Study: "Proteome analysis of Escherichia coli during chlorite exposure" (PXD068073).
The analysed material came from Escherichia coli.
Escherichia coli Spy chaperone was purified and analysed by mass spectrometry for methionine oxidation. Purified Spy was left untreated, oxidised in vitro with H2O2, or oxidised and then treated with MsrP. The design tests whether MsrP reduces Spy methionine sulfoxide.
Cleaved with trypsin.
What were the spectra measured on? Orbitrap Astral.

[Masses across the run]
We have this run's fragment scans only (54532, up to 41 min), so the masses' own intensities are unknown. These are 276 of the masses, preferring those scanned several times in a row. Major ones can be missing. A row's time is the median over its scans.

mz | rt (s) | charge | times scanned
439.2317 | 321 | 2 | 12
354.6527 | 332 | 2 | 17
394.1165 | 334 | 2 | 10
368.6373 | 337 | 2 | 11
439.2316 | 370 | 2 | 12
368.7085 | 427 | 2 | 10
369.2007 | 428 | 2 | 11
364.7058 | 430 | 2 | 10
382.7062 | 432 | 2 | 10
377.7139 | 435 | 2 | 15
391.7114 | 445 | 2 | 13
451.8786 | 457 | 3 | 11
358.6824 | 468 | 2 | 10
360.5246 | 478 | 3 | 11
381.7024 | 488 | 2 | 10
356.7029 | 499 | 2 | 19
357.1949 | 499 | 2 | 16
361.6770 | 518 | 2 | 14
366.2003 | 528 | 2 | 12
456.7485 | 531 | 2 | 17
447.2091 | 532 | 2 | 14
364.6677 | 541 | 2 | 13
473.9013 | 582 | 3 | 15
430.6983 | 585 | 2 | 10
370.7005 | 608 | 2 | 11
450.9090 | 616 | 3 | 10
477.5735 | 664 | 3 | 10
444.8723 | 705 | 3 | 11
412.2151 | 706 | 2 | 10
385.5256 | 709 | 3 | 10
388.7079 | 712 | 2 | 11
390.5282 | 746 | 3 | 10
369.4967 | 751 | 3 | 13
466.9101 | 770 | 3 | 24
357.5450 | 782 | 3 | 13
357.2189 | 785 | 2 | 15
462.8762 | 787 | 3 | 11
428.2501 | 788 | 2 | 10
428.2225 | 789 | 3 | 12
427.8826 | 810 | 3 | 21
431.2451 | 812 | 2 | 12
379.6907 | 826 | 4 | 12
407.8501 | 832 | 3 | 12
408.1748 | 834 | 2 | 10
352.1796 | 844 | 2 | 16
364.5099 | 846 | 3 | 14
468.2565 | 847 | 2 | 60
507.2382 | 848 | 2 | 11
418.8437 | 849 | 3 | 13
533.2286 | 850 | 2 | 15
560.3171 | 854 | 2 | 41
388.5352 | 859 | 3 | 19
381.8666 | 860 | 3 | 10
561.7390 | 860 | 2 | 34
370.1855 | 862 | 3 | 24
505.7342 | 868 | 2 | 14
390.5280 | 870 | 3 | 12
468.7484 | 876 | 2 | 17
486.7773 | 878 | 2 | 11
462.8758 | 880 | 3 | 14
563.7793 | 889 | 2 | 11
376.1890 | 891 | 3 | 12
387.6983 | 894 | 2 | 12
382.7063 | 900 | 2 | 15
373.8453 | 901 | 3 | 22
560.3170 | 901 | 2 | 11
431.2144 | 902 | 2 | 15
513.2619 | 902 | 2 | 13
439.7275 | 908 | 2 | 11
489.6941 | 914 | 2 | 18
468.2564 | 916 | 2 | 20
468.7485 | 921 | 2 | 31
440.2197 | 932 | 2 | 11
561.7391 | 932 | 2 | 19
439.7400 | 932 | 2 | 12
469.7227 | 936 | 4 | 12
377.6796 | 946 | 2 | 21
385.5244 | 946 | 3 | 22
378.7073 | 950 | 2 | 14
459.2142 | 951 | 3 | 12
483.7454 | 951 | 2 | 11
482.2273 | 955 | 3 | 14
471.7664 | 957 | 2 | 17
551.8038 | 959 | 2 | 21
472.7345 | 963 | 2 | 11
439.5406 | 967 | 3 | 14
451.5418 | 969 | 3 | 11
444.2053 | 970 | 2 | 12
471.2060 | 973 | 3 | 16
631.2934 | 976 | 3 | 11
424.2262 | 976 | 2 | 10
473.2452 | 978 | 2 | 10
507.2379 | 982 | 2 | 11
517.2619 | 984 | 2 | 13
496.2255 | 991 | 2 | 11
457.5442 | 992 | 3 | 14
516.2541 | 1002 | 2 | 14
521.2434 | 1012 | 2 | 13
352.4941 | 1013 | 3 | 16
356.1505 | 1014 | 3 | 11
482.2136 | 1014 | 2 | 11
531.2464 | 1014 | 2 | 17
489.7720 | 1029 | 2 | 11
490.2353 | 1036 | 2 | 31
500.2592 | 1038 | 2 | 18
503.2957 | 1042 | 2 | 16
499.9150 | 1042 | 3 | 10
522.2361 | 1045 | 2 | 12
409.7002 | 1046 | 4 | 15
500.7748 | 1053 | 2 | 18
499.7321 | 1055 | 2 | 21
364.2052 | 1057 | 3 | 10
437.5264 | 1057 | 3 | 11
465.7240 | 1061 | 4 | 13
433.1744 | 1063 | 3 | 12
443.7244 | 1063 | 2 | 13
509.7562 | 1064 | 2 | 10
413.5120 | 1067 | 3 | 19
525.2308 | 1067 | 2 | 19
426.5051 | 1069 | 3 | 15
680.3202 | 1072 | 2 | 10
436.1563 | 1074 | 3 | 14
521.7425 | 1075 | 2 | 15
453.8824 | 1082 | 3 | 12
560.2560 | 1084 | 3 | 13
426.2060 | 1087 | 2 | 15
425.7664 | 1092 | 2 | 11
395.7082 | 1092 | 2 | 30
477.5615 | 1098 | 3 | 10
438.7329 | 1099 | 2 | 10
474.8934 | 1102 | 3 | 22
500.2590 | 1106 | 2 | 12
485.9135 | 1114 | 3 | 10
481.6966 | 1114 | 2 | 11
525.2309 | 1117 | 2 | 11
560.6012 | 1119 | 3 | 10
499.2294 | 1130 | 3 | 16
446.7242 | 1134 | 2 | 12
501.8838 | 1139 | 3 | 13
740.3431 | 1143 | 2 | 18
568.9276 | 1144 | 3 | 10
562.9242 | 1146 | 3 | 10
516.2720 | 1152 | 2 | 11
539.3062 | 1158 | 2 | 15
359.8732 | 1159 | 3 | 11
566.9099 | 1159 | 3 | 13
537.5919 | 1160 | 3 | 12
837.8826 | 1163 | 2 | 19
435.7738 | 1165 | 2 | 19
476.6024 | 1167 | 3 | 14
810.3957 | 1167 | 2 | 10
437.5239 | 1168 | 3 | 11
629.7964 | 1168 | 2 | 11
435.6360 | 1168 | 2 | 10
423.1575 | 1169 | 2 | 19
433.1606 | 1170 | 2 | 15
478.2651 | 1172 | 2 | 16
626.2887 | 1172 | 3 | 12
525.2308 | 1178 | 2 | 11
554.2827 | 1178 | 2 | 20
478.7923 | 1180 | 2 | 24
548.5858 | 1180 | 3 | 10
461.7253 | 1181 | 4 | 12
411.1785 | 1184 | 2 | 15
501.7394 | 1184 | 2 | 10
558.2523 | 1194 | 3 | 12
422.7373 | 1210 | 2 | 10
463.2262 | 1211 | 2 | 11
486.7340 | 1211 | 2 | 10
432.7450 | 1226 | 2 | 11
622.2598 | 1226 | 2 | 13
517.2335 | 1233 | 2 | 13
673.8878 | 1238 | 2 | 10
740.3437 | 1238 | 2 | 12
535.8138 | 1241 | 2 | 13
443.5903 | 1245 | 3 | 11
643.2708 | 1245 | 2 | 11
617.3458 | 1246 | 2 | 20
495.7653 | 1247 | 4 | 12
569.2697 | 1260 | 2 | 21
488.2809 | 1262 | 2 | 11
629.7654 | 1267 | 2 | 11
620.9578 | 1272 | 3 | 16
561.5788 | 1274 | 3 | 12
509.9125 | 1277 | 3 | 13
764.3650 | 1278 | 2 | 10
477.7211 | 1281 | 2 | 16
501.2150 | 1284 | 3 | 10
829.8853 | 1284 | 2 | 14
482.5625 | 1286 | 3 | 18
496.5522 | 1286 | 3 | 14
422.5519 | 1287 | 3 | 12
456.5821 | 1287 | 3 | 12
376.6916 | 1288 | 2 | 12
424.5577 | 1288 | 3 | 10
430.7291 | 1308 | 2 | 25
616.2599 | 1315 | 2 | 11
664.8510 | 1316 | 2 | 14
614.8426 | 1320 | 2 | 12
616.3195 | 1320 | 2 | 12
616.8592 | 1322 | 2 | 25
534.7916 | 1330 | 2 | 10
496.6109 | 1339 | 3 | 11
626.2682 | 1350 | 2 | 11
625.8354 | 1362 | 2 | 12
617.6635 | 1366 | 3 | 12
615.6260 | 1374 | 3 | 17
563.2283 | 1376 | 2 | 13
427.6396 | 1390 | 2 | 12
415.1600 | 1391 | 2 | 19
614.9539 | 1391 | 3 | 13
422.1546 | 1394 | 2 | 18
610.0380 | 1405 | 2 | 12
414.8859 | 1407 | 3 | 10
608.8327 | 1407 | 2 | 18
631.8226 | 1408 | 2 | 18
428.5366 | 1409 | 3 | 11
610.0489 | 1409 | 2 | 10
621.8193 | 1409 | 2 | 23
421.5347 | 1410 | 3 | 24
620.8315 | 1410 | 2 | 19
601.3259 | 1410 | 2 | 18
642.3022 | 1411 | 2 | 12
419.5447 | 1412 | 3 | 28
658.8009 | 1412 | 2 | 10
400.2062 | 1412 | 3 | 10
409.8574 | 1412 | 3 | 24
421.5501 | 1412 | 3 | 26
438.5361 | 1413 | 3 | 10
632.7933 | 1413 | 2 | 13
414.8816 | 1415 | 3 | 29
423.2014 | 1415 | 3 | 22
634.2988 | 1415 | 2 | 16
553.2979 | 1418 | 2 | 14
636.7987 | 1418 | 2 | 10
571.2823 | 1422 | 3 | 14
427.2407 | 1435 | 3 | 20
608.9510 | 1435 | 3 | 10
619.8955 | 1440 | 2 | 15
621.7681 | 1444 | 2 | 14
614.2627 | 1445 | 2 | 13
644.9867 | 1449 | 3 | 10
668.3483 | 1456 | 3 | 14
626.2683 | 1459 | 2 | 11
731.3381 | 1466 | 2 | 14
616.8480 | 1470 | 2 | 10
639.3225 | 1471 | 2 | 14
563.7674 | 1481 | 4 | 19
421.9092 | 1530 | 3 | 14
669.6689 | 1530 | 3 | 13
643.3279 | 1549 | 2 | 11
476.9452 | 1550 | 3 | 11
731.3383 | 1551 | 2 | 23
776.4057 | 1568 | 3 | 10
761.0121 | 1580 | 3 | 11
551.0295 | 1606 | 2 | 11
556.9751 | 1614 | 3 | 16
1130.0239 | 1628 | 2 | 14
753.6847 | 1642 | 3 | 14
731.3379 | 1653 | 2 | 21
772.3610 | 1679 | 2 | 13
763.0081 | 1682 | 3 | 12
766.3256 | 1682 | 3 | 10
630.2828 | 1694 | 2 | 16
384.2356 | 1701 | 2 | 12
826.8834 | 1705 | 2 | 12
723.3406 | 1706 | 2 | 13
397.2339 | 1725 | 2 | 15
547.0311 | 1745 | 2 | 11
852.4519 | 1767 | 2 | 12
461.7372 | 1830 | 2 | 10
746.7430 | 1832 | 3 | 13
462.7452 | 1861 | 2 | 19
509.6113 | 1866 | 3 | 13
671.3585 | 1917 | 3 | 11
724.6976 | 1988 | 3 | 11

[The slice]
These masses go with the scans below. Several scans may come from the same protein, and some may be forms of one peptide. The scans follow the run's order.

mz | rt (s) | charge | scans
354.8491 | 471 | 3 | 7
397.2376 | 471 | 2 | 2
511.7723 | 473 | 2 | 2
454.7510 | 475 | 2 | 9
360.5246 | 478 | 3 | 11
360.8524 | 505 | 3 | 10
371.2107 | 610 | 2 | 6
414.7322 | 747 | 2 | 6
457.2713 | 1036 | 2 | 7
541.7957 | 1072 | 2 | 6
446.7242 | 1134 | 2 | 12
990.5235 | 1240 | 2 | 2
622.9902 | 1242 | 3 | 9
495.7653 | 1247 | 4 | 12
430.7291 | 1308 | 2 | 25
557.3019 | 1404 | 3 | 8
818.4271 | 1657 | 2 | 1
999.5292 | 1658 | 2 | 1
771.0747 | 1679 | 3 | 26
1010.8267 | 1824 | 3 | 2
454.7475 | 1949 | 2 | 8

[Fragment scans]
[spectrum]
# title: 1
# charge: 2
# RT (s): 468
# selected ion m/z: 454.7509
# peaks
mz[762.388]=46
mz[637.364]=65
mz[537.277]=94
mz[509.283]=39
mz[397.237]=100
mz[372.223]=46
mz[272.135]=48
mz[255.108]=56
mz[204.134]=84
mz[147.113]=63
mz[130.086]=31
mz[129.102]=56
Sequence: DRPPAPAGK (very high, 99%)
Peak assignments:
ion	m/z
y1-H2O	129.102
y1-NH3	130.086
y1	147.113
y2	204.134
b2-NH3	255.108
b2	272.135
y4	372.223
y8 2+	397.237
a5	509.283
b5	537.277
y7	637.364
b8	762.388

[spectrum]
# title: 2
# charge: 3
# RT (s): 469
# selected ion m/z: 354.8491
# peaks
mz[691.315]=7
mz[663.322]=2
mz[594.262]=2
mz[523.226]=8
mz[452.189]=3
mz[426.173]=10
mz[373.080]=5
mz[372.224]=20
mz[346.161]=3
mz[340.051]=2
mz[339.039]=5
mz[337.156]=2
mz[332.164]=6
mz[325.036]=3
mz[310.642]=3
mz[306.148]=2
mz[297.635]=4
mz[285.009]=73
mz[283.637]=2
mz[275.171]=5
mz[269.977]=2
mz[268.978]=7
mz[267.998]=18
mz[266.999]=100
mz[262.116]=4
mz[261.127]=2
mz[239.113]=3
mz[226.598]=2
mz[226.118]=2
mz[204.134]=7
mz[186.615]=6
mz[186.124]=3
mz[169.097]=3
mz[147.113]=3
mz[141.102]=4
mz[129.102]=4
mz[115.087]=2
Relative to scan 1, the neutral mass is about 154.04 Da heavier. Shared peaks include scan 1's y1, y2 and y4. Shifted by that mass: that scan's b2 to 426.173 (b4 here), b5 to 691.315 (b7 here).
Sequence: GN[Ammonia-loss]DRPPAPAGK (moderate, 70%)
Peak assignments:
ion	m/z
y1-H2O	129.102
y1	147.113
y2-H2O	186.124
y4 2+	186.615
y2	204.134
int(PAG)	226.118
b5 2+	262.116
y3	275.171
b6 2+	310.642
b7-H2O 2+	337.156
b7 2+	346.161
y4	372.224
b4	426.173
b5	523.226
a7	663.322
b7	691.315

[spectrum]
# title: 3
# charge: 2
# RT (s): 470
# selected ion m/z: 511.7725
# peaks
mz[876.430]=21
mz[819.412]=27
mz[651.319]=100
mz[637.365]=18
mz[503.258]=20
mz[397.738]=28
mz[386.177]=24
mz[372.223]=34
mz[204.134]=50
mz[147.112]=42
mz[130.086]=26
Against scan 1, this peptide measures about 114.04 Da heavier. The peaks in common include that scan's y1, y2, y4 and y7. Shifted by that mass: that scan's b2 to 386.177 (b3 here), b5 to 651.319 (b6 here), b8 to 876.430 (b9 here).
Sequence: NDRPPAPAGK (high, 85%)
Peak assignments:
ion	m/z
y1-NH3	130.086
y1	147.112
y2	204.134
y4	372.223
b3	386.177
parent-NH3 2+	503.258
y7	637.365
b6	651.319
b8	819.412
b9	876.430

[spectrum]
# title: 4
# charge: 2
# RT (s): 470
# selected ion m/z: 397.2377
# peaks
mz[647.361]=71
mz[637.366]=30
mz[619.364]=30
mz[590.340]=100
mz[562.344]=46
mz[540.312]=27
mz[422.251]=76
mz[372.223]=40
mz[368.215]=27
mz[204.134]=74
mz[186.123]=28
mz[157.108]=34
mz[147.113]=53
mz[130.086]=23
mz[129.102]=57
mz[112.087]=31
Against scan 1, this peptide measures about 115.03 Da lighter. Recurring here: that scan's y1, y2, y4 and y7. Moved by the same mass: that scan's b5 to 422.251 (b4 here), b8 to 647.361 (b7 here).
Sequence: RPPAPAGK (very high, 99%)
Peak assignments:
ion	m/z
imm. R-NH3	112.087
y1-H2O	129.102
y1-NH3	130.086
y1	147.113
y2-H2O	186.123
y2	204.134
y4	372.223
b4	422.251
y6	540.312
a6	562.344
b6	590.340
a7	619.364
y7	637.366
b7	647.361

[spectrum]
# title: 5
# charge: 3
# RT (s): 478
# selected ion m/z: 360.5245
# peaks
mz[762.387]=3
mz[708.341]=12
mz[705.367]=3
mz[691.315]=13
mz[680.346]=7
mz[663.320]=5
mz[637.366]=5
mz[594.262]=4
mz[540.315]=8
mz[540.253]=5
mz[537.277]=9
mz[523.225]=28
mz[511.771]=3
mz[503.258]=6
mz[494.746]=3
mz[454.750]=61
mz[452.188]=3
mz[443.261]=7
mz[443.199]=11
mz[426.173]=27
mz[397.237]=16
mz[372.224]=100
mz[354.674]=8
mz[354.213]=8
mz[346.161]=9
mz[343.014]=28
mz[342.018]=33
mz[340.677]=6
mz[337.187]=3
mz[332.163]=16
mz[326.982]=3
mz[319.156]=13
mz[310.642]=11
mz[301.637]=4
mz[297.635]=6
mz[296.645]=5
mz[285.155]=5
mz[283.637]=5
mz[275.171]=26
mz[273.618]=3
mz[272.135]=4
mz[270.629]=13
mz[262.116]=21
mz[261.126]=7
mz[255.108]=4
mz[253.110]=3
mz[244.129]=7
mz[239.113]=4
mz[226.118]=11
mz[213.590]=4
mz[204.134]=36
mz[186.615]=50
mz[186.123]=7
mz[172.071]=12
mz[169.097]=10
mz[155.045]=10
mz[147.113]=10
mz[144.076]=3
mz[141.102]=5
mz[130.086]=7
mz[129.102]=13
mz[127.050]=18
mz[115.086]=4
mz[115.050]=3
Relative to scan 3, the neutral mass is about 57.02 Da heavier. Shared peaks include scan 3's y1, y2, y4 and y7. Moved by the same mass: that scan's b3 to 443.199 (b4 here), b6 to 708.341 (b7 here).
Sequence: GNDRPPAPAGK (very high, 99%)
Peak assignments:
ion	m/z
y1-H2O	129.102
y1-NH3	130.086
int(PA-CO)	141.102
a2	144.076
y1	147.113
b2-NH3	155.045
int(PA)	169.097
b2	172.071
y2-H2O	186.123
y4 2+	186.615
y2	204.134
b4-NH3 2+	213.590
int(PAG)	226.118
b5-NH3 2+	262.116
b5 2+	270.629
int(DR)	272.135
y3	275.171
b6-NH3 2+	310.642
b6 2+	319.156
int(PAPA)	337.187
b7-NH3 2+	346.161
y4-H2O	354.213
b7 2+	354.674
y4	372.224
y8 2+	397.237
b4-NH3	426.173
b4	443.199
y5	443.261
y9 2+	454.750
y10-NH3 2+	503.258
y10 2+	511.771
b5-NH3	523.225
b5	540.253
y6	540.315
y7	637.366
a7	680.346
b7-NH3	691.315
b7	708.341

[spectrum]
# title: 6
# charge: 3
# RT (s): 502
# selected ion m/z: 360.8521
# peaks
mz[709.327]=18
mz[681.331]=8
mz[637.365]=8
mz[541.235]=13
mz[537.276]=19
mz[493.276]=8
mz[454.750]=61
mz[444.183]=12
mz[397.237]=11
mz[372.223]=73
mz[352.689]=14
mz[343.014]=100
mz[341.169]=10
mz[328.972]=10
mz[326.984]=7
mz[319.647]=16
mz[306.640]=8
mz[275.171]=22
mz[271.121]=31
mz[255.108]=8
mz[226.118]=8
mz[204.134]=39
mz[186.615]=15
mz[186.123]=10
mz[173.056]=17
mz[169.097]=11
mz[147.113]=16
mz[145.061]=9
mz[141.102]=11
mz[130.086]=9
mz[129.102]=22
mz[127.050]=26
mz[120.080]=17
Relative to scan 5, this peptide measures about 0.98 Da heavier. The peaks in common include that scan's y1, y2, y3, y4, y4 2+, y7, y8 2+ and y9 2+. Shifted by that mass, divided by the ion's charge: that scan's b2 to 173.056, b4 to 444.183, b5 to 541.235, b5 2+ to 271.121, b6 2+ to 319.647.
Sequence: GN[Deamidated]DRPPAPAGK (very high, 98%)
Peak assignments:
ion	m/z
y1-H2O	129.102
y1-NH3	130.086
int(PA-CO)	141.102
a2	145.061
y1	147.113
int(PA)	169.097
b2	173.056
y2-H2O	186.123
y4 2+	186.615
y2	204.134
int(PAG)	226.118
b5 2+	271.121
y3	275.171
b6 2+	319.647
y4	372.223
y8 2+	397.237
b4	444.183
y9 2+	454.750
b5	541.235
y7	637.365
a7	681.331
b7	709.327

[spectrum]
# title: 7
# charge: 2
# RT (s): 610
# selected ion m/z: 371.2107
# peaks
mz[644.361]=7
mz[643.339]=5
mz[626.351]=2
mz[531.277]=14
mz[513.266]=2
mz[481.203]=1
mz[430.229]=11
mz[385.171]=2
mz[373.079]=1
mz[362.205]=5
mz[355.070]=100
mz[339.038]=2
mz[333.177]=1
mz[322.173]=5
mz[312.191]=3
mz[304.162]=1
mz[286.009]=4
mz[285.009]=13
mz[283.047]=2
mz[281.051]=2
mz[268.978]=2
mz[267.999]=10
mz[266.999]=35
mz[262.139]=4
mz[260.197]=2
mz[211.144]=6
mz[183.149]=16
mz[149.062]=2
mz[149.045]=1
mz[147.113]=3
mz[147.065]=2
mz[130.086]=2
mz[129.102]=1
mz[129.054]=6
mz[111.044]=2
Sequence: PLTPADK (very high, 99%)
Peak assignments:
ion	m/z
y1-H2O	129.102
y1-NH3	130.086
y1	147.113
a2	183.149
b2	211.144
y2	262.139
b3	312.191
y3	333.177
parent-H2O 2+	362.205
int(TPAD)	385.171
y4	430.229
y5-H2O	513.266
y5	531.277
y6-H2O	626.351
y6	644.361

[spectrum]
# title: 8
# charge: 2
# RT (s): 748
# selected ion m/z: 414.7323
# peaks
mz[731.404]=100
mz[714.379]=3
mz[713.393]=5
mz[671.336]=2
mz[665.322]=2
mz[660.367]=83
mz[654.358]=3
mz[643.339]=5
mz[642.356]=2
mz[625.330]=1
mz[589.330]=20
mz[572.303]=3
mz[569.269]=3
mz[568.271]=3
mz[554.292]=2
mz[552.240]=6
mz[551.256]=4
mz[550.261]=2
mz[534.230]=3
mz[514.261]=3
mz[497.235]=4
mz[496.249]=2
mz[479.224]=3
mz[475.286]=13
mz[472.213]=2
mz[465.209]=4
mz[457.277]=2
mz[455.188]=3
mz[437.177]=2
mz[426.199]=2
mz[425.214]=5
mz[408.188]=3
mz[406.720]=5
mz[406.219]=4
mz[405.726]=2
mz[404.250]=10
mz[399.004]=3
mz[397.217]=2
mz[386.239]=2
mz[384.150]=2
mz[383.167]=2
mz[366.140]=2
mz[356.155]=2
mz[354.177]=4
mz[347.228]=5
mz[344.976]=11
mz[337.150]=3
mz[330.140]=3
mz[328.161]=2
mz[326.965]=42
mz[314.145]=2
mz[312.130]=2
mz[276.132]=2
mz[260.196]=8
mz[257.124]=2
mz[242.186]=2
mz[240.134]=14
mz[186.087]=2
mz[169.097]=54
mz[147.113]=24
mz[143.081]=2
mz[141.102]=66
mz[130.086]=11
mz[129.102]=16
Sequence: PAANAGSLK (very high, 99%)
Peak assignments:
ion	m/z
y1-H2O	129.102
y1-NH3	130.086
a2	141.102
int(AA)	143.081
y1	147.113
b2	169.097
int(AN)	186.087
b3	240.134
y2-H2O	242.186
int(AAN)	257.124
y2	260.196
int(ANAG)	314.145
int(AANA)	328.161
int(NAGS)	330.140
b4-NH3	337.150
y3	347.228
b4	354.177
y4-H2O	386.239
a5	397.217
y4	404.250
parent-H2O 2+	405.726
parent-NH3 2+	406.219
b5-NH3	408.188
b5	425.214
y5-H2O	457.277
b6-NH3	465.209
y5	475.286
b7-H2O	551.256
b7-NH3	552.240
b7	569.269
y6-NH3	572.303
y6	589.330
y7-H2O	642.356
y7-NH3	643.339
y7	660.367
b8-NH3	665.322
y8-H2O	713.393
y8-NH3	714.379
y8	731.404

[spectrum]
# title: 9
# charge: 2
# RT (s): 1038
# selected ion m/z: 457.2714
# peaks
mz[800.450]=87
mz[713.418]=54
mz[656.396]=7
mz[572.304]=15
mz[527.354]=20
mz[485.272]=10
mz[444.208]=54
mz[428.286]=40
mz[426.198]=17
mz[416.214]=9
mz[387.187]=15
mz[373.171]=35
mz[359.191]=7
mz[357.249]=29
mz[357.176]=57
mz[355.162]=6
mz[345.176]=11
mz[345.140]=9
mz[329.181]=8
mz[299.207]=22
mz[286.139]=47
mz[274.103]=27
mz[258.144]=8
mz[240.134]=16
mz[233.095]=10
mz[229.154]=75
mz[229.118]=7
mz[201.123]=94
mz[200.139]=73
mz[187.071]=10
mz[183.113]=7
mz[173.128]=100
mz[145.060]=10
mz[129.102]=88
Sequence: ISGEVAKPL (very high, 99%)
Peak assignments:
ion	m/z
int(SG)	145.060
a2	173.128
b2-H2O	183.113
int(GE)	187.071
int(AK)	200.139
b2	201.123
int(EV)	229.118
y2	229.154
b3-H2O	240.134
b3	258.144
int(SGE)	274.103
int(GEV)	286.139
int(VAK)	299.207
int(GEVA)	357.176
y3	357.249
a4	359.191
int(SGEV)	373.171
b4	387.187
y4	428.286
y5	527.354
y6	656.396
y7	713.418
y8	800.450

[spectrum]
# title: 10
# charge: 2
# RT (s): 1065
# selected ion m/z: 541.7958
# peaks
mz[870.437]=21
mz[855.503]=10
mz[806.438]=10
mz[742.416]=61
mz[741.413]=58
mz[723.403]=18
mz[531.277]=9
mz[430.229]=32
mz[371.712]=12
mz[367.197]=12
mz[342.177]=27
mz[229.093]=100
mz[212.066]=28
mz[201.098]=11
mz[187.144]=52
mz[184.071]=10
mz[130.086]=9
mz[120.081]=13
Sequence: NNLPLTPADK (high, 90%)
Peak assignments:
ion	m/z
y1-NH3	130.086
a2	201.098
b2-NH3	212.066
b2	229.093
b3	342.177
y4	430.229
y5	531.277
y7-H2O	723.403
y7	741.413

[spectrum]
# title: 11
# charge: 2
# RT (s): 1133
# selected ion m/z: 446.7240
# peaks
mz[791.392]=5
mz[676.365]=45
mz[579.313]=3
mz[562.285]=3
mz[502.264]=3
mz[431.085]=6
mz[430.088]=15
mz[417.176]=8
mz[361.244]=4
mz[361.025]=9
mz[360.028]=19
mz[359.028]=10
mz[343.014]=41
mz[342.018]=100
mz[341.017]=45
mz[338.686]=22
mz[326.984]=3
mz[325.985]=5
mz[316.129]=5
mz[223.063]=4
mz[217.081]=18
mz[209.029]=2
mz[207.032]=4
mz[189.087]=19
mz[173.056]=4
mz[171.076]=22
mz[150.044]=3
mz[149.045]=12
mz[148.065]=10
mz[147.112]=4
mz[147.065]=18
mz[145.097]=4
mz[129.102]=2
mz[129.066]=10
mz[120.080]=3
Sequence: TDPW[Dioxidation]TLK (high, 90%)
Peak assignments:
ion	m/z
y1-H2O	129.102
y1	147.112
a2	189.087
b2	217.081
y5 2+	338.686
y3	361.244
int(PW[Dioxidation]T)	417.176
y4-NH3	562.285
y4	579.313
y5	676.365
y6	791.392

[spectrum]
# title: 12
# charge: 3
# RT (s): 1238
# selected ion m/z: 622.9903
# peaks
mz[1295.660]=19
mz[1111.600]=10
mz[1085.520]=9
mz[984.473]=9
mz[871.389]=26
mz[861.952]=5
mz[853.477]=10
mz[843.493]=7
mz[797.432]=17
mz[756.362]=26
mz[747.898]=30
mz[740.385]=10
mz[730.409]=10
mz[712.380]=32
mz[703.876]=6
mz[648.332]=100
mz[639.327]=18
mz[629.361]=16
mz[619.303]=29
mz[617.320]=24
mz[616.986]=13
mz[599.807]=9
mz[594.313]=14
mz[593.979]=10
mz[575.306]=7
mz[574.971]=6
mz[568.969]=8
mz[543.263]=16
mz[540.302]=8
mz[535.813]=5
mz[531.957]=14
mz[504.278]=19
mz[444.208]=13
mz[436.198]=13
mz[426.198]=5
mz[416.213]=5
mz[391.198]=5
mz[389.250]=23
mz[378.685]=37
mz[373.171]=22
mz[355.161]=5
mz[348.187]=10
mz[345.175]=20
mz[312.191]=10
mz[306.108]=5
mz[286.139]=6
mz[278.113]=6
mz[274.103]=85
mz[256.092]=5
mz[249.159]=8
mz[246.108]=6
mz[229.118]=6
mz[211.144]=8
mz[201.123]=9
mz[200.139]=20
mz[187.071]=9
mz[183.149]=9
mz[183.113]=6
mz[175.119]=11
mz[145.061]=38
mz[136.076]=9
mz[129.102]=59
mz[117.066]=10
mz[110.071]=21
Sequence: SGEVAKPLTLDHDDLTR (very high, 99%)
Peak assignments:
ion	m/z
imm. H	110.071
a2	117.066
b2	145.061
y1	175.119
int(PL-CO)	183.149
int(GE)	187.071
int(AK)	200.139
int(EV-CO)	201.123
int(PL)	211.144
int(EV)	229.118
a3	246.108
b3-H2O	256.092
b3	274.103
int(GEV)	286.139
int(PLT)	312.191
a4	345.175
b4-H2O	355.161
b4	373.171
y6 2+	378.685
y3	389.250
a5	416.213
b5-H2O	426.198
y7 2+	436.198
b5	444.208
y4	504.278
y14 3+	531.957
int(PLTLD)	540.302
y9 2+	543.263
y15 3+	574.971
y15 3+ 13C	575.306
y16 3+	593.979
y16 3+ 13C	594.313
y10 2+	599.807
parent-H2O 3+	616.986
parent-NH3 3+	617.320
y5	619.303
y11-H2O 2+	639.327
y11 2+	648.332
y12 2+	712.380
y13 2+	747.898
y6	756.362
y14 2+	797.432
y15 2+	861.952
y7	871.389
y8	984.473
y9	1085.520
b11	1111.600
y11	1295.660

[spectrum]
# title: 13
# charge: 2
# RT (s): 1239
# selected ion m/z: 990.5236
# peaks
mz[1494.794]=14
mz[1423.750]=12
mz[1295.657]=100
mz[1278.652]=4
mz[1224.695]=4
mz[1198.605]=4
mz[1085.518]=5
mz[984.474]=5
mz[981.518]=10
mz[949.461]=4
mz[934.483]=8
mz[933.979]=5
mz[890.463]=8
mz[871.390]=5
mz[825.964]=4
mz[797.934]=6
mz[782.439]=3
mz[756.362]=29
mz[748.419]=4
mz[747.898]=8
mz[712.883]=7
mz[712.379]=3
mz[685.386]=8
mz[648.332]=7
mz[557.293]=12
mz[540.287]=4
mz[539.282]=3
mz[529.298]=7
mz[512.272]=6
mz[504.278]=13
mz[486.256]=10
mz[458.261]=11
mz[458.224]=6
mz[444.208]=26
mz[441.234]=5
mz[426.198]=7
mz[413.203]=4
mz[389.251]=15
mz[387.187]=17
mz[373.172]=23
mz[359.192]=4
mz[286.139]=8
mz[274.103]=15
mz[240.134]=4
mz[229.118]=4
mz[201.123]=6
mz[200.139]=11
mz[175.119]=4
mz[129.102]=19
Relative to scan 12, this peptide measures about 113.08 Da heavier. Shared peaks include scan 12's y6, y7, y8, y9, y11, y11 2+, y12 2+ and y13 2+. Moved by the same mass: scan 12's b3 to 387.187 (b4 here), b4 to 486.256 (b5 here), b5 to 557.293 (b6 here).
Sequence: ISGEVAKPLTLDHDDLTR (very high, 99%)
Peak assignments:
ion	m/z
y1	175.119
int(AK)	200.139
b2	201.123
int(EV)	229.118
b3-H2O	240.134
int(SGE)	274.103
int(GEV)	286.139
a4	359.192
int(SGEV)	373.172
b4	387.187
y3	389.251
a5	458.261
b5	486.256
y4	504.278
a6	529.298
b6-H2O	539.282
b6	557.293
y11 2+	648.332
b7	685.386
y12 2+	712.379
y13 2+	747.898
y6	756.362
b8	782.439
y7	871.390
y16 2+	890.463
y17 2+	933.979
y17 2+ 13C	934.483
parent-H2O 2+	981.518
y8	984.474
y9	1085.518
y10	1198.605
y11	1295.657
y12	1423.750
y13	1494.794

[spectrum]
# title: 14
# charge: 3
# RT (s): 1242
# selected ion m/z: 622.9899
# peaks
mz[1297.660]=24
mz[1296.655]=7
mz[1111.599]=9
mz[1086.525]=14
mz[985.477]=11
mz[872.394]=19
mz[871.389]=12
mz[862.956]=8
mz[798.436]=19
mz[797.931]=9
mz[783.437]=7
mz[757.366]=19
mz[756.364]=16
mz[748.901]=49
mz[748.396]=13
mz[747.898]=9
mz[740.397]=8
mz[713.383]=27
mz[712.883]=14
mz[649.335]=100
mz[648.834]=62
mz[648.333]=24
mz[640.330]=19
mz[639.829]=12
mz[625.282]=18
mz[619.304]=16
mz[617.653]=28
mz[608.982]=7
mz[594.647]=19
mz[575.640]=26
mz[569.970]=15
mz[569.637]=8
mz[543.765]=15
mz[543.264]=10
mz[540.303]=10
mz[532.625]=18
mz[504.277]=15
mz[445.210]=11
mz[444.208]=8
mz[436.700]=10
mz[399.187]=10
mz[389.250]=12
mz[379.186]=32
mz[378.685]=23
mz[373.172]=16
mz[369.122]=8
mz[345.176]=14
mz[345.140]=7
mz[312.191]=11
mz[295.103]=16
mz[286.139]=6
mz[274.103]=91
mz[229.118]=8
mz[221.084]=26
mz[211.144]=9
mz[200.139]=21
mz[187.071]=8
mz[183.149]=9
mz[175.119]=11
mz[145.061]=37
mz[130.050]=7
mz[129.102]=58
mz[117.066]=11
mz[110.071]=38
Same precursor as scan 12 and at about the same time. Shared peaks include scan 12's y4, y5, y6, y6 2+, y7, y9 2+, y11 2+ and y13 2+.
Sequence: SGEVAKPLTLDHDDLTR (very high, 99%)
Peak assignments:
ion	m/z
imm. H	110.071
a2	117.066
b2	145.061
y1	175.119
b3	274.103
int(GEV)	286.139
int(PLT)	312.191
a4	345.176
b4	373.172
y6 2+	378.685
y3	389.250
b5	444.208
y4	504.277
int(PLTLD)	540.303
y9 2+	543.264
y5	619.304
y11 2+	648.333
y13 2+	747.898
y13 2+ 13C	748.396
y6	756.364
y7	871.389
b11	1111.599

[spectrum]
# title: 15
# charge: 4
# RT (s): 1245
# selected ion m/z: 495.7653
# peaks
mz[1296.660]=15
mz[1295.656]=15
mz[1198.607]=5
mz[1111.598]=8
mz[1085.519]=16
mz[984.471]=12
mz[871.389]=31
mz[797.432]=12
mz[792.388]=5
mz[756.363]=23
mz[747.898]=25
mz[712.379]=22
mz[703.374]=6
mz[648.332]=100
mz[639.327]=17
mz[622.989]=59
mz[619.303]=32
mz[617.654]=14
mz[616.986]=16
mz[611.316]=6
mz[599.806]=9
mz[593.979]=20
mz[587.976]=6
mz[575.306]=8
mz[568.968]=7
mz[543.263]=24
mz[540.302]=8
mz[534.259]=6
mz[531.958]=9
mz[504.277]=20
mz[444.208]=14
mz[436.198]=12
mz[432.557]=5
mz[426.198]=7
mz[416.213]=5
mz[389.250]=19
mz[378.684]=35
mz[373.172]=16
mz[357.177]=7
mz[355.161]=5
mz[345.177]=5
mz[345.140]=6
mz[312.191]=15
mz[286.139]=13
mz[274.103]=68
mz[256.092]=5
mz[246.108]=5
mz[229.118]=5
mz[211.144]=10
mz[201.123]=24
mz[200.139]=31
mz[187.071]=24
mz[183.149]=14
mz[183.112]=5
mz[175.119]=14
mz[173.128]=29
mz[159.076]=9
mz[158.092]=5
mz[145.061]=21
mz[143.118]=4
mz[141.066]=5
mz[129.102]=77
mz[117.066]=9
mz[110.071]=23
Same neutral mass as scan 13, at another charge and at about the same time. Recurring here: scan 13's y7, y8, y9, y10, y11, y11 2+, y12 2+ and y13 2+.
Sequence: ISGEVAKPLTLDHDDLTR (very high, 99%)
Peak assignments:
ion	m/z
imm. H	110.071
int(SG-CO)	117.066
int(SG)	145.061
y1-NH3	158.092
int(GE-CO)	159.076
a2	173.128
y1	175.119
b2-H2O	183.112
int(PL-CO)	183.149
int(GE)	187.071
int(AK)	200.139
b2	201.123
int(PL)	211.144
int(EV)	229.118
int(SGE-H2O)	256.092
int(SGE)	274.103
int(GEV)	286.139
int(PLT)	312.191
int(GEVA)	357.177
int(SGEV)	373.172
y6 2+	378.684
y3	389.250
y11 3+	432.557
y7 2+	436.198
y4	504.277
y14 3+	531.958
y9-H2O 2+	534.259
int(PLTLD)	540.302
y9 2+	543.263
b16 3+	568.968
y16 3+	593.979
y10 2+	599.806
y5	619.303
y17 3+	622.989
y11-H2O 2+	639.327
y11 2+	648.332
y12-H2O 2+	703.374
y12 2+	712.379
y13 2+	747.898
y6	756.363
y14 2+	797.432
y7	871.389
y8	984.471
y9	1085.519
y10	1198.607
y11	1295.656
y11 13C	1296.660

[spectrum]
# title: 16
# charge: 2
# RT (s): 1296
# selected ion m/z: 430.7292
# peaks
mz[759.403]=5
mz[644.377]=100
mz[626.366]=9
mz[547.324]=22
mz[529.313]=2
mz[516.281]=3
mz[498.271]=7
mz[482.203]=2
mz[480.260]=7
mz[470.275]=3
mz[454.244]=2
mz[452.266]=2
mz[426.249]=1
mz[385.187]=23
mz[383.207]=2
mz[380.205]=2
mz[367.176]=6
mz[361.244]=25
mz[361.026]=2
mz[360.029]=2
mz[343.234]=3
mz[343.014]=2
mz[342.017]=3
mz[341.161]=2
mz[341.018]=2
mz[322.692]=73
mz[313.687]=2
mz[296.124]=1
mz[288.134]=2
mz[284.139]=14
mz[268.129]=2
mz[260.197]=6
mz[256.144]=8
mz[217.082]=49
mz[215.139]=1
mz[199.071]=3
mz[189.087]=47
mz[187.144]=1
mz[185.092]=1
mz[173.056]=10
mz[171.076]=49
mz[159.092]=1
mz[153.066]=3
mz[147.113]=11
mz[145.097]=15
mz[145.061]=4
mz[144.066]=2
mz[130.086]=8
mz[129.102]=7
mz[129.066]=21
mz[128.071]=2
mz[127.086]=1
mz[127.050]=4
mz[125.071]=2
Compared with scan 11, the neutral mass is about 31.99 Da lighter. Shared peaks include that scan's b2, y1 and y3. Shifted by that mass, divided by the ion's charge: scan 11's y4 to 547.324, y5 to 644.377, y5 2+ to 322.692, y6 to 759.403.
Sequence: TDPWTLK (very high, 99%)
Peak assignments:
ion	m/z
y1-H2O	129.102
y1-NH3	130.086
y1	147.113
imm. W	159.092
int(TL-CO)	187.144
a2	189.087
b2-H2O	199.071
int(TL)	215.139
b2	217.082
int(PW-CO)	256.144
y2	260.197
int(PW)	284.139
int(WT)	288.134
b3-H2O	296.124
y5-H2O 2+	313.687
y5 2+	322.692
y3-H2O	343.234
y3	361.244
int(PWT-H2O)	367.176
y6 2+	380.205
int(PWT)	385.187
b4-H2O	482.203
int(PWTL)	498.271
y4-H2O	529.313
y4	547.324
y5-H2O	626.366
y5	644.377
y6	759.403

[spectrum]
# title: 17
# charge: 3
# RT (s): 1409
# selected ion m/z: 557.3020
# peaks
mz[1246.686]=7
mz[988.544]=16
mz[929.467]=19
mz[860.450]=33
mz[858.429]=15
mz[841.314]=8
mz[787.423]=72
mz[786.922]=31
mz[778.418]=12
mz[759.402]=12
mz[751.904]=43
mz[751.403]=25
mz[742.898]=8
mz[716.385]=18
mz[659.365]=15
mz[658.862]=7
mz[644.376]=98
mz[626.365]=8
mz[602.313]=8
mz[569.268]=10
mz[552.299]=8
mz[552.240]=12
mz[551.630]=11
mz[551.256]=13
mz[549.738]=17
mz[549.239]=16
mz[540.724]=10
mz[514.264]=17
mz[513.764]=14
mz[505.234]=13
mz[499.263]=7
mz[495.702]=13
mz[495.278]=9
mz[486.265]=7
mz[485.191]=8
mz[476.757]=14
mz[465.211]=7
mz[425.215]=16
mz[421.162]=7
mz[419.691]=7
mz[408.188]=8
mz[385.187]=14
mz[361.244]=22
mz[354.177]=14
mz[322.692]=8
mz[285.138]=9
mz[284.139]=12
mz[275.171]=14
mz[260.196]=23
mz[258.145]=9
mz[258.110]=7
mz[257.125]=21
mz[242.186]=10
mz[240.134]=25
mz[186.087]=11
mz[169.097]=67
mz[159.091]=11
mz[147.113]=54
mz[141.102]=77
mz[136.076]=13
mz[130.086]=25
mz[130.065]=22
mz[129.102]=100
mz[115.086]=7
Compared with scan 16, the neutral mass is about 809.44 Da heavier. The peaks in common include scan 16's y1, y2, y3, y5, y5 2+ and y6.
Sequence: PAANAGSLKTDPWTLK (very high, 99%)
Peak assignments:
ion	m/z
y1-H2O	129.102
y1-NH3	130.086
a2	141.102
y1	147.113
imm. W	159.091
b2	169.097
int(AN)	186.087
b3	240.134
y2-H2O	242.186
int(AAN)	257.125
int(GSL)	258.145
y2	260.196
int(PW)	284.139
y5 2+	322.692
b4	354.177
y3	361.244
int(PWT)	385.187
b5-NH3	408.188
b5	425.215
b6-NH3	465.211
y8-NH3 2+	486.265
b11 2+	513.764
b11 2+ 13C	514.264
b7-H2O	551.256
parent-NH3 3+	551.630
b7-NH3	552.240
b7	569.268
y5-H2O	626.365
y5	644.376
y12 2+	658.862
y14 2+	751.403
y14 2+ 13C	751.904
y6	759.402
y15 2+	786.922
y7	860.450
y8	988.544

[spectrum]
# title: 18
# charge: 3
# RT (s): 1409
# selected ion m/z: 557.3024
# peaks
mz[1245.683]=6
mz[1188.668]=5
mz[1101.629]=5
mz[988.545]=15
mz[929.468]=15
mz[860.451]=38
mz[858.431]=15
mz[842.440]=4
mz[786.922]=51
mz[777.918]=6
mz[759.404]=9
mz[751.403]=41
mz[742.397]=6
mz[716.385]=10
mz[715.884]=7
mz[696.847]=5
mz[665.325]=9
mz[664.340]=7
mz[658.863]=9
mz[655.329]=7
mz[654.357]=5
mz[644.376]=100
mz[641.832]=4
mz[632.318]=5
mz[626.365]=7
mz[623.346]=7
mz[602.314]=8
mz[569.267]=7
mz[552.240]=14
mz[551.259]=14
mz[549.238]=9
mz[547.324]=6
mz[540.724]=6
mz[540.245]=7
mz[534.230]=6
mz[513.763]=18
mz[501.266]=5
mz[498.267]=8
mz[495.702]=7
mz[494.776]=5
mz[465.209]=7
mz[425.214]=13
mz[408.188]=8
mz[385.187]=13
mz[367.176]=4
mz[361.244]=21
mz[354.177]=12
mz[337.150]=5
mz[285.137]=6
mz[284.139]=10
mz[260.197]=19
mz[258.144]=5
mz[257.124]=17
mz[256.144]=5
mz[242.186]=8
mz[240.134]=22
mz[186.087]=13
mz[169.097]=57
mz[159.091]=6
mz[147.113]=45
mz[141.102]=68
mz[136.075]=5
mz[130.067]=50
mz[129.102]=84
Same precursor as scan 17 and at about the same time. Recurring here: that scan's y3, y5, y6, y7, y8, y12 2+, y14 2+ and y15 2+.
Sequence: PAANAGSLKTDPWTLK (very high, 99%)
Peak assignments:
ion	m/z
y1-H2O	129.102
a2	141.102
y1	147.113
imm. W	159.091
b2	169.097
int(AN)	186.087
b3	240.134
y2-H2O	242.186
int(PW-CO)	256.144
int(AAN)	257.124
int(GSL)	258.144
y2	260.197
int(PW)	284.139
b4-NH3	337.150
b4	354.177
y3	361.244
int(PWT-H2O)	367.176
int(PWT)	385.187
b5-NH3	408.188
b5	425.214
b6-NH3	465.209
y8 2+	494.776
int(PWTL)	498.267
b11 2+	513.763
y4	547.324
b7-H2O	551.259
b7-NH3	552.240
b7	569.267
y11 2+	623.346
y5-H2O	626.365
y5	644.376
b13 2+	655.329
y12 2+	658.863
b8-H2O	664.340
b8-NH3	665.325
b14-H2O 2+	696.847
y13 2+	715.884
y13 2+ 13C	716.385
y14-H2O 2+	742.397
y14 2+	751.403
y6	759.404
y15-H2O 2+	777.918
y15 2+	786.922
y7-H2O	842.440
y7	860.451
y8	988.545
y9	1101.629
y10	1188.668
y11	1245.683

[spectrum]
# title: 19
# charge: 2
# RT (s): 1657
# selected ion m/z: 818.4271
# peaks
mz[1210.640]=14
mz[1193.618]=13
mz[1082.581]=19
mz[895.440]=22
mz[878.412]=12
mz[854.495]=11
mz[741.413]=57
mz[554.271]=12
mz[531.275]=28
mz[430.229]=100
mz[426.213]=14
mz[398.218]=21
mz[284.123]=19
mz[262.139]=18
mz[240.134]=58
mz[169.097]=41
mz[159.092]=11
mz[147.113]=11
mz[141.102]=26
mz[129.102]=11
Relative to scan 10, this peptide measures about 553.26 Da heavier. Shared peaks include that scan's y4, y5 and y7. Shifted by that mass: that scan's b3 to 895.440 (b8 here).
Sequence: PAAWQNNLPLTPADK (very high, 99%)
Peak assignments:
ion	m/z
y1-H2O	129.102
a2	141.102
y1	147.113
imm. W	159.092
b2	169.097
b3	240.134
y2	262.139
int(PAD)	284.123
a4	398.218
b4	426.213
y4	430.229
y5	531.275
b5	554.271
y7	741.413
y8	854.495
b8-NH3	878.412
b8	895.440
y10	1082.581
y11-NH3	1193.618
y11	1210.640

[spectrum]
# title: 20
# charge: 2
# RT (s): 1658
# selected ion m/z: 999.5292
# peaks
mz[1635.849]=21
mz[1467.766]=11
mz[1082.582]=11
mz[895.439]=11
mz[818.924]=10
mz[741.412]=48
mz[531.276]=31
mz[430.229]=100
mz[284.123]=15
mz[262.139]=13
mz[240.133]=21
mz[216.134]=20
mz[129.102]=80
Compared with scan 19, this peptide measures about 362.20 Da heavier. Shared peaks include that scan's y2, y4, y5, y7 and y10.
Sequence: FSKPAAWQNNLPLTPADK (high, 90%)
Peak assignments:
ion	m/z
y1-H2O	129.102
int(SK)	216.134
int(PAA)	240.133
y2	262.139
int(PAD)	284.123
y4	430.229
y5	531.276
y7	741.412
y10	1082.582
b13	1467.766
y15	1635.849

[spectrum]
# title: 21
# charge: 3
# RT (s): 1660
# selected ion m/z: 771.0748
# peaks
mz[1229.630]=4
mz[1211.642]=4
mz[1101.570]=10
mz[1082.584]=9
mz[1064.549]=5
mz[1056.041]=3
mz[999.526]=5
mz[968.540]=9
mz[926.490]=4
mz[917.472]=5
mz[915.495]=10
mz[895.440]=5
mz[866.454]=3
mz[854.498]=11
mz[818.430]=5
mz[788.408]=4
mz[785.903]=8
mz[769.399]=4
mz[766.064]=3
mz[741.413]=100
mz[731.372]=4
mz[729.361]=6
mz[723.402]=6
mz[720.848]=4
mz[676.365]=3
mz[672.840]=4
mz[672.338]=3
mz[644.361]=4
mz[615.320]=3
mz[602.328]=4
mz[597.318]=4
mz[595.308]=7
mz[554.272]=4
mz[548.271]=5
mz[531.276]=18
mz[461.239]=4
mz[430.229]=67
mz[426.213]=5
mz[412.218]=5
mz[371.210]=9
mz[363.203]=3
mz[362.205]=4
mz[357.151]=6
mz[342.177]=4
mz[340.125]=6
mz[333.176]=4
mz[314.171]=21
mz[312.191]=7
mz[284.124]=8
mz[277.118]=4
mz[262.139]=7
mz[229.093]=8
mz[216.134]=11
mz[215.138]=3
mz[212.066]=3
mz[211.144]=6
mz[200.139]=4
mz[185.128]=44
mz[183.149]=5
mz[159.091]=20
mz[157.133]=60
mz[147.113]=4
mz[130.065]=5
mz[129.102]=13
Relative to scan 20, the neutral mass is about 313.16 Da heavier. Recurring here: that scan's y2, y4, y5, y7 and y10.
Sequence: ALEFSKPAAWQNNLPLTPADK (very high, 99%)
Peak assignments:
ion	m/z
y1-H2O	129.102
y1	147.113
a2	157.133
imm. W	159.091
int(LP-CO)	183.149
b2	185.128
int(LP)	211.144
int(LT)	215.138
int(SK)	216.134
int(NN)	229.093
y2	262.139
int(EF)	277.118
int(PAD)	284.124
int(PLT)	312.191
b3	314.171
y3	333.176
int(NNL)	342.177
int(QNN)	357.151
y7-H2O 2+	362.205
int(FSK)	363.203
y7 2+	371.210
y4-H2O	412.218
int(PAAW)	426.213
y4	430.229
b4	461.239
y5	531.276
b5	548.271
int(PAAWQ)	554.272
int(PLTPAD)	595.308
b11 2+	615.320
y6	644.361
b12 2+	672.338
b12 2+ 13C	672.840
b6	676.365
b13-NH3 2+	720.848
y7-H2O	723.402
b13 2+	729.361
y7	741.413
b14 2+	785.903
y15 2+	818.430
y8	854.498
b9	915.495
y17-NH3 2+	917.472
y9	968.540
y18 2+	999.526
y10	1082.584
b10	1101.570
b11	1229.630

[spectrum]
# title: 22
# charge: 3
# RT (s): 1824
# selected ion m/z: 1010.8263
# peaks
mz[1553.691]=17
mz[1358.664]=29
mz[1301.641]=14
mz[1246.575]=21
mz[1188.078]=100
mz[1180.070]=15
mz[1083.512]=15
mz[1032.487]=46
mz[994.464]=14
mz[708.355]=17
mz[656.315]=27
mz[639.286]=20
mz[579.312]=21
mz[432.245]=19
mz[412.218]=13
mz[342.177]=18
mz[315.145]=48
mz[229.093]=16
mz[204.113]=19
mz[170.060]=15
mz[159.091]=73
Sequence: WQNNLPLTPADKVSGYNNFYEFGLDK (high, 90%)
Peak assignments:
ion	m/z
imm. W	159.091
int(NN)	229.093
b2	315.145
int(NNL)	342.177
int(PADK)	412.218
y4	432.245
y5	579.312
b5-NH3	639.286
b5	656.315
y6	708.355
y18 2+	1032.487
y21 2+	1188.078
y10	1246.575
y23 2+	1301.641
y24 2+	1358.664
y13	1553.691

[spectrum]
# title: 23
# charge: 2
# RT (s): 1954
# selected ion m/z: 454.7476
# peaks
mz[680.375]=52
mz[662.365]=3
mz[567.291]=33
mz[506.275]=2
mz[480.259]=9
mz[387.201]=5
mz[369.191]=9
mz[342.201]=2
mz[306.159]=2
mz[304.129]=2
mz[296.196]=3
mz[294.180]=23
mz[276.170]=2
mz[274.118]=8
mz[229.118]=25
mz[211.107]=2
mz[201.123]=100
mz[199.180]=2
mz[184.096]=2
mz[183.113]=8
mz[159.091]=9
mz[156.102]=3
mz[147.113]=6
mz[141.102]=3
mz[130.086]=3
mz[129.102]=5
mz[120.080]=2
Sequence: DLLSWFK (very high, 99%)
Peak assignments:
ion	m/z
imm. F	120.080
y1-H2O	129.102
y1-NH3	130.086
y1	147.113
imm. W	159.091
a2	201.123
b2-H2O	211.107
b2	229.118
int(SW)	274.118
y2-H2O	276.170
y2	294.180
b3	342.201
int(LSW-H2O)	369.191
int(LSW)	387.201
y3	480.259
y4	567.291
y5-H2O	662.365
y5	680.375

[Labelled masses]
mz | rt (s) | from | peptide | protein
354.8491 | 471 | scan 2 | GN[Ammonia-loss]DRPPAPAGK (uncertain) | msrP, if the peptide is right
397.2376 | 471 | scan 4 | RPPAPAGK | msrP
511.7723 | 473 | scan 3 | NDRPPAPAGK | msrP
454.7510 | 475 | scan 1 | DRPPAPAGK | msrP
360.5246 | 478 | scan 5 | GNDRPPAPAGK | msrP
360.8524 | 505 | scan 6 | GN[Deamidated]DRPPAPAGK | msrP
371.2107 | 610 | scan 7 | PLTPADK | msrP
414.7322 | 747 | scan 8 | PAANAGSLK | msrP
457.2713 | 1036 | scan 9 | ISGEVAKPL | msrP
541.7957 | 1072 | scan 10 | NNLPLTPADK | msrP
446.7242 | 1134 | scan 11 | TDPW[Dioxidation]TLK | msrP
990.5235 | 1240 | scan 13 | ISGEVAKPLTLDHDDLTR | msrP
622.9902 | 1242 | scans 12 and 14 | SGEVAKPLTLDHDDLTR | msrP
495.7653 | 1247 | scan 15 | ISGEVAKPLTLDHDDLTR | msrP
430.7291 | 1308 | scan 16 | TDPWTLK | msrP
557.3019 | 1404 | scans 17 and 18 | PAANAGSLKTDPWTLK | msrP
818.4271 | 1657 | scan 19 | PAAWQNNLPLTPADK | msrP
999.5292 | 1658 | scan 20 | FSKPAAWQNNLPLTPADK | msrP
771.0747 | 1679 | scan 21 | ALEFSKPAAWQNNLPLTPADK | msrP
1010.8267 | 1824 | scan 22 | WQNNLPLTPADKVSGYNNFYEFGLDK | msrP
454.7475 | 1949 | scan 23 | DLLSWFK | msrP

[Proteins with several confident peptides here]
- Scans 1, 3, 4, 5, 6, 7, 8, 9, 10, 11, 12, 13, 14, 15, 16, 17, 18, 19, 20, 21, 22 and 23: 17 peptides of Protein-methionine-sulfoxide reductase catalytic subunit MsrP (msrP, P76342). These scans cover residues 45-97 and 100-133 of its 334 residues. Scan 2 may belong here too.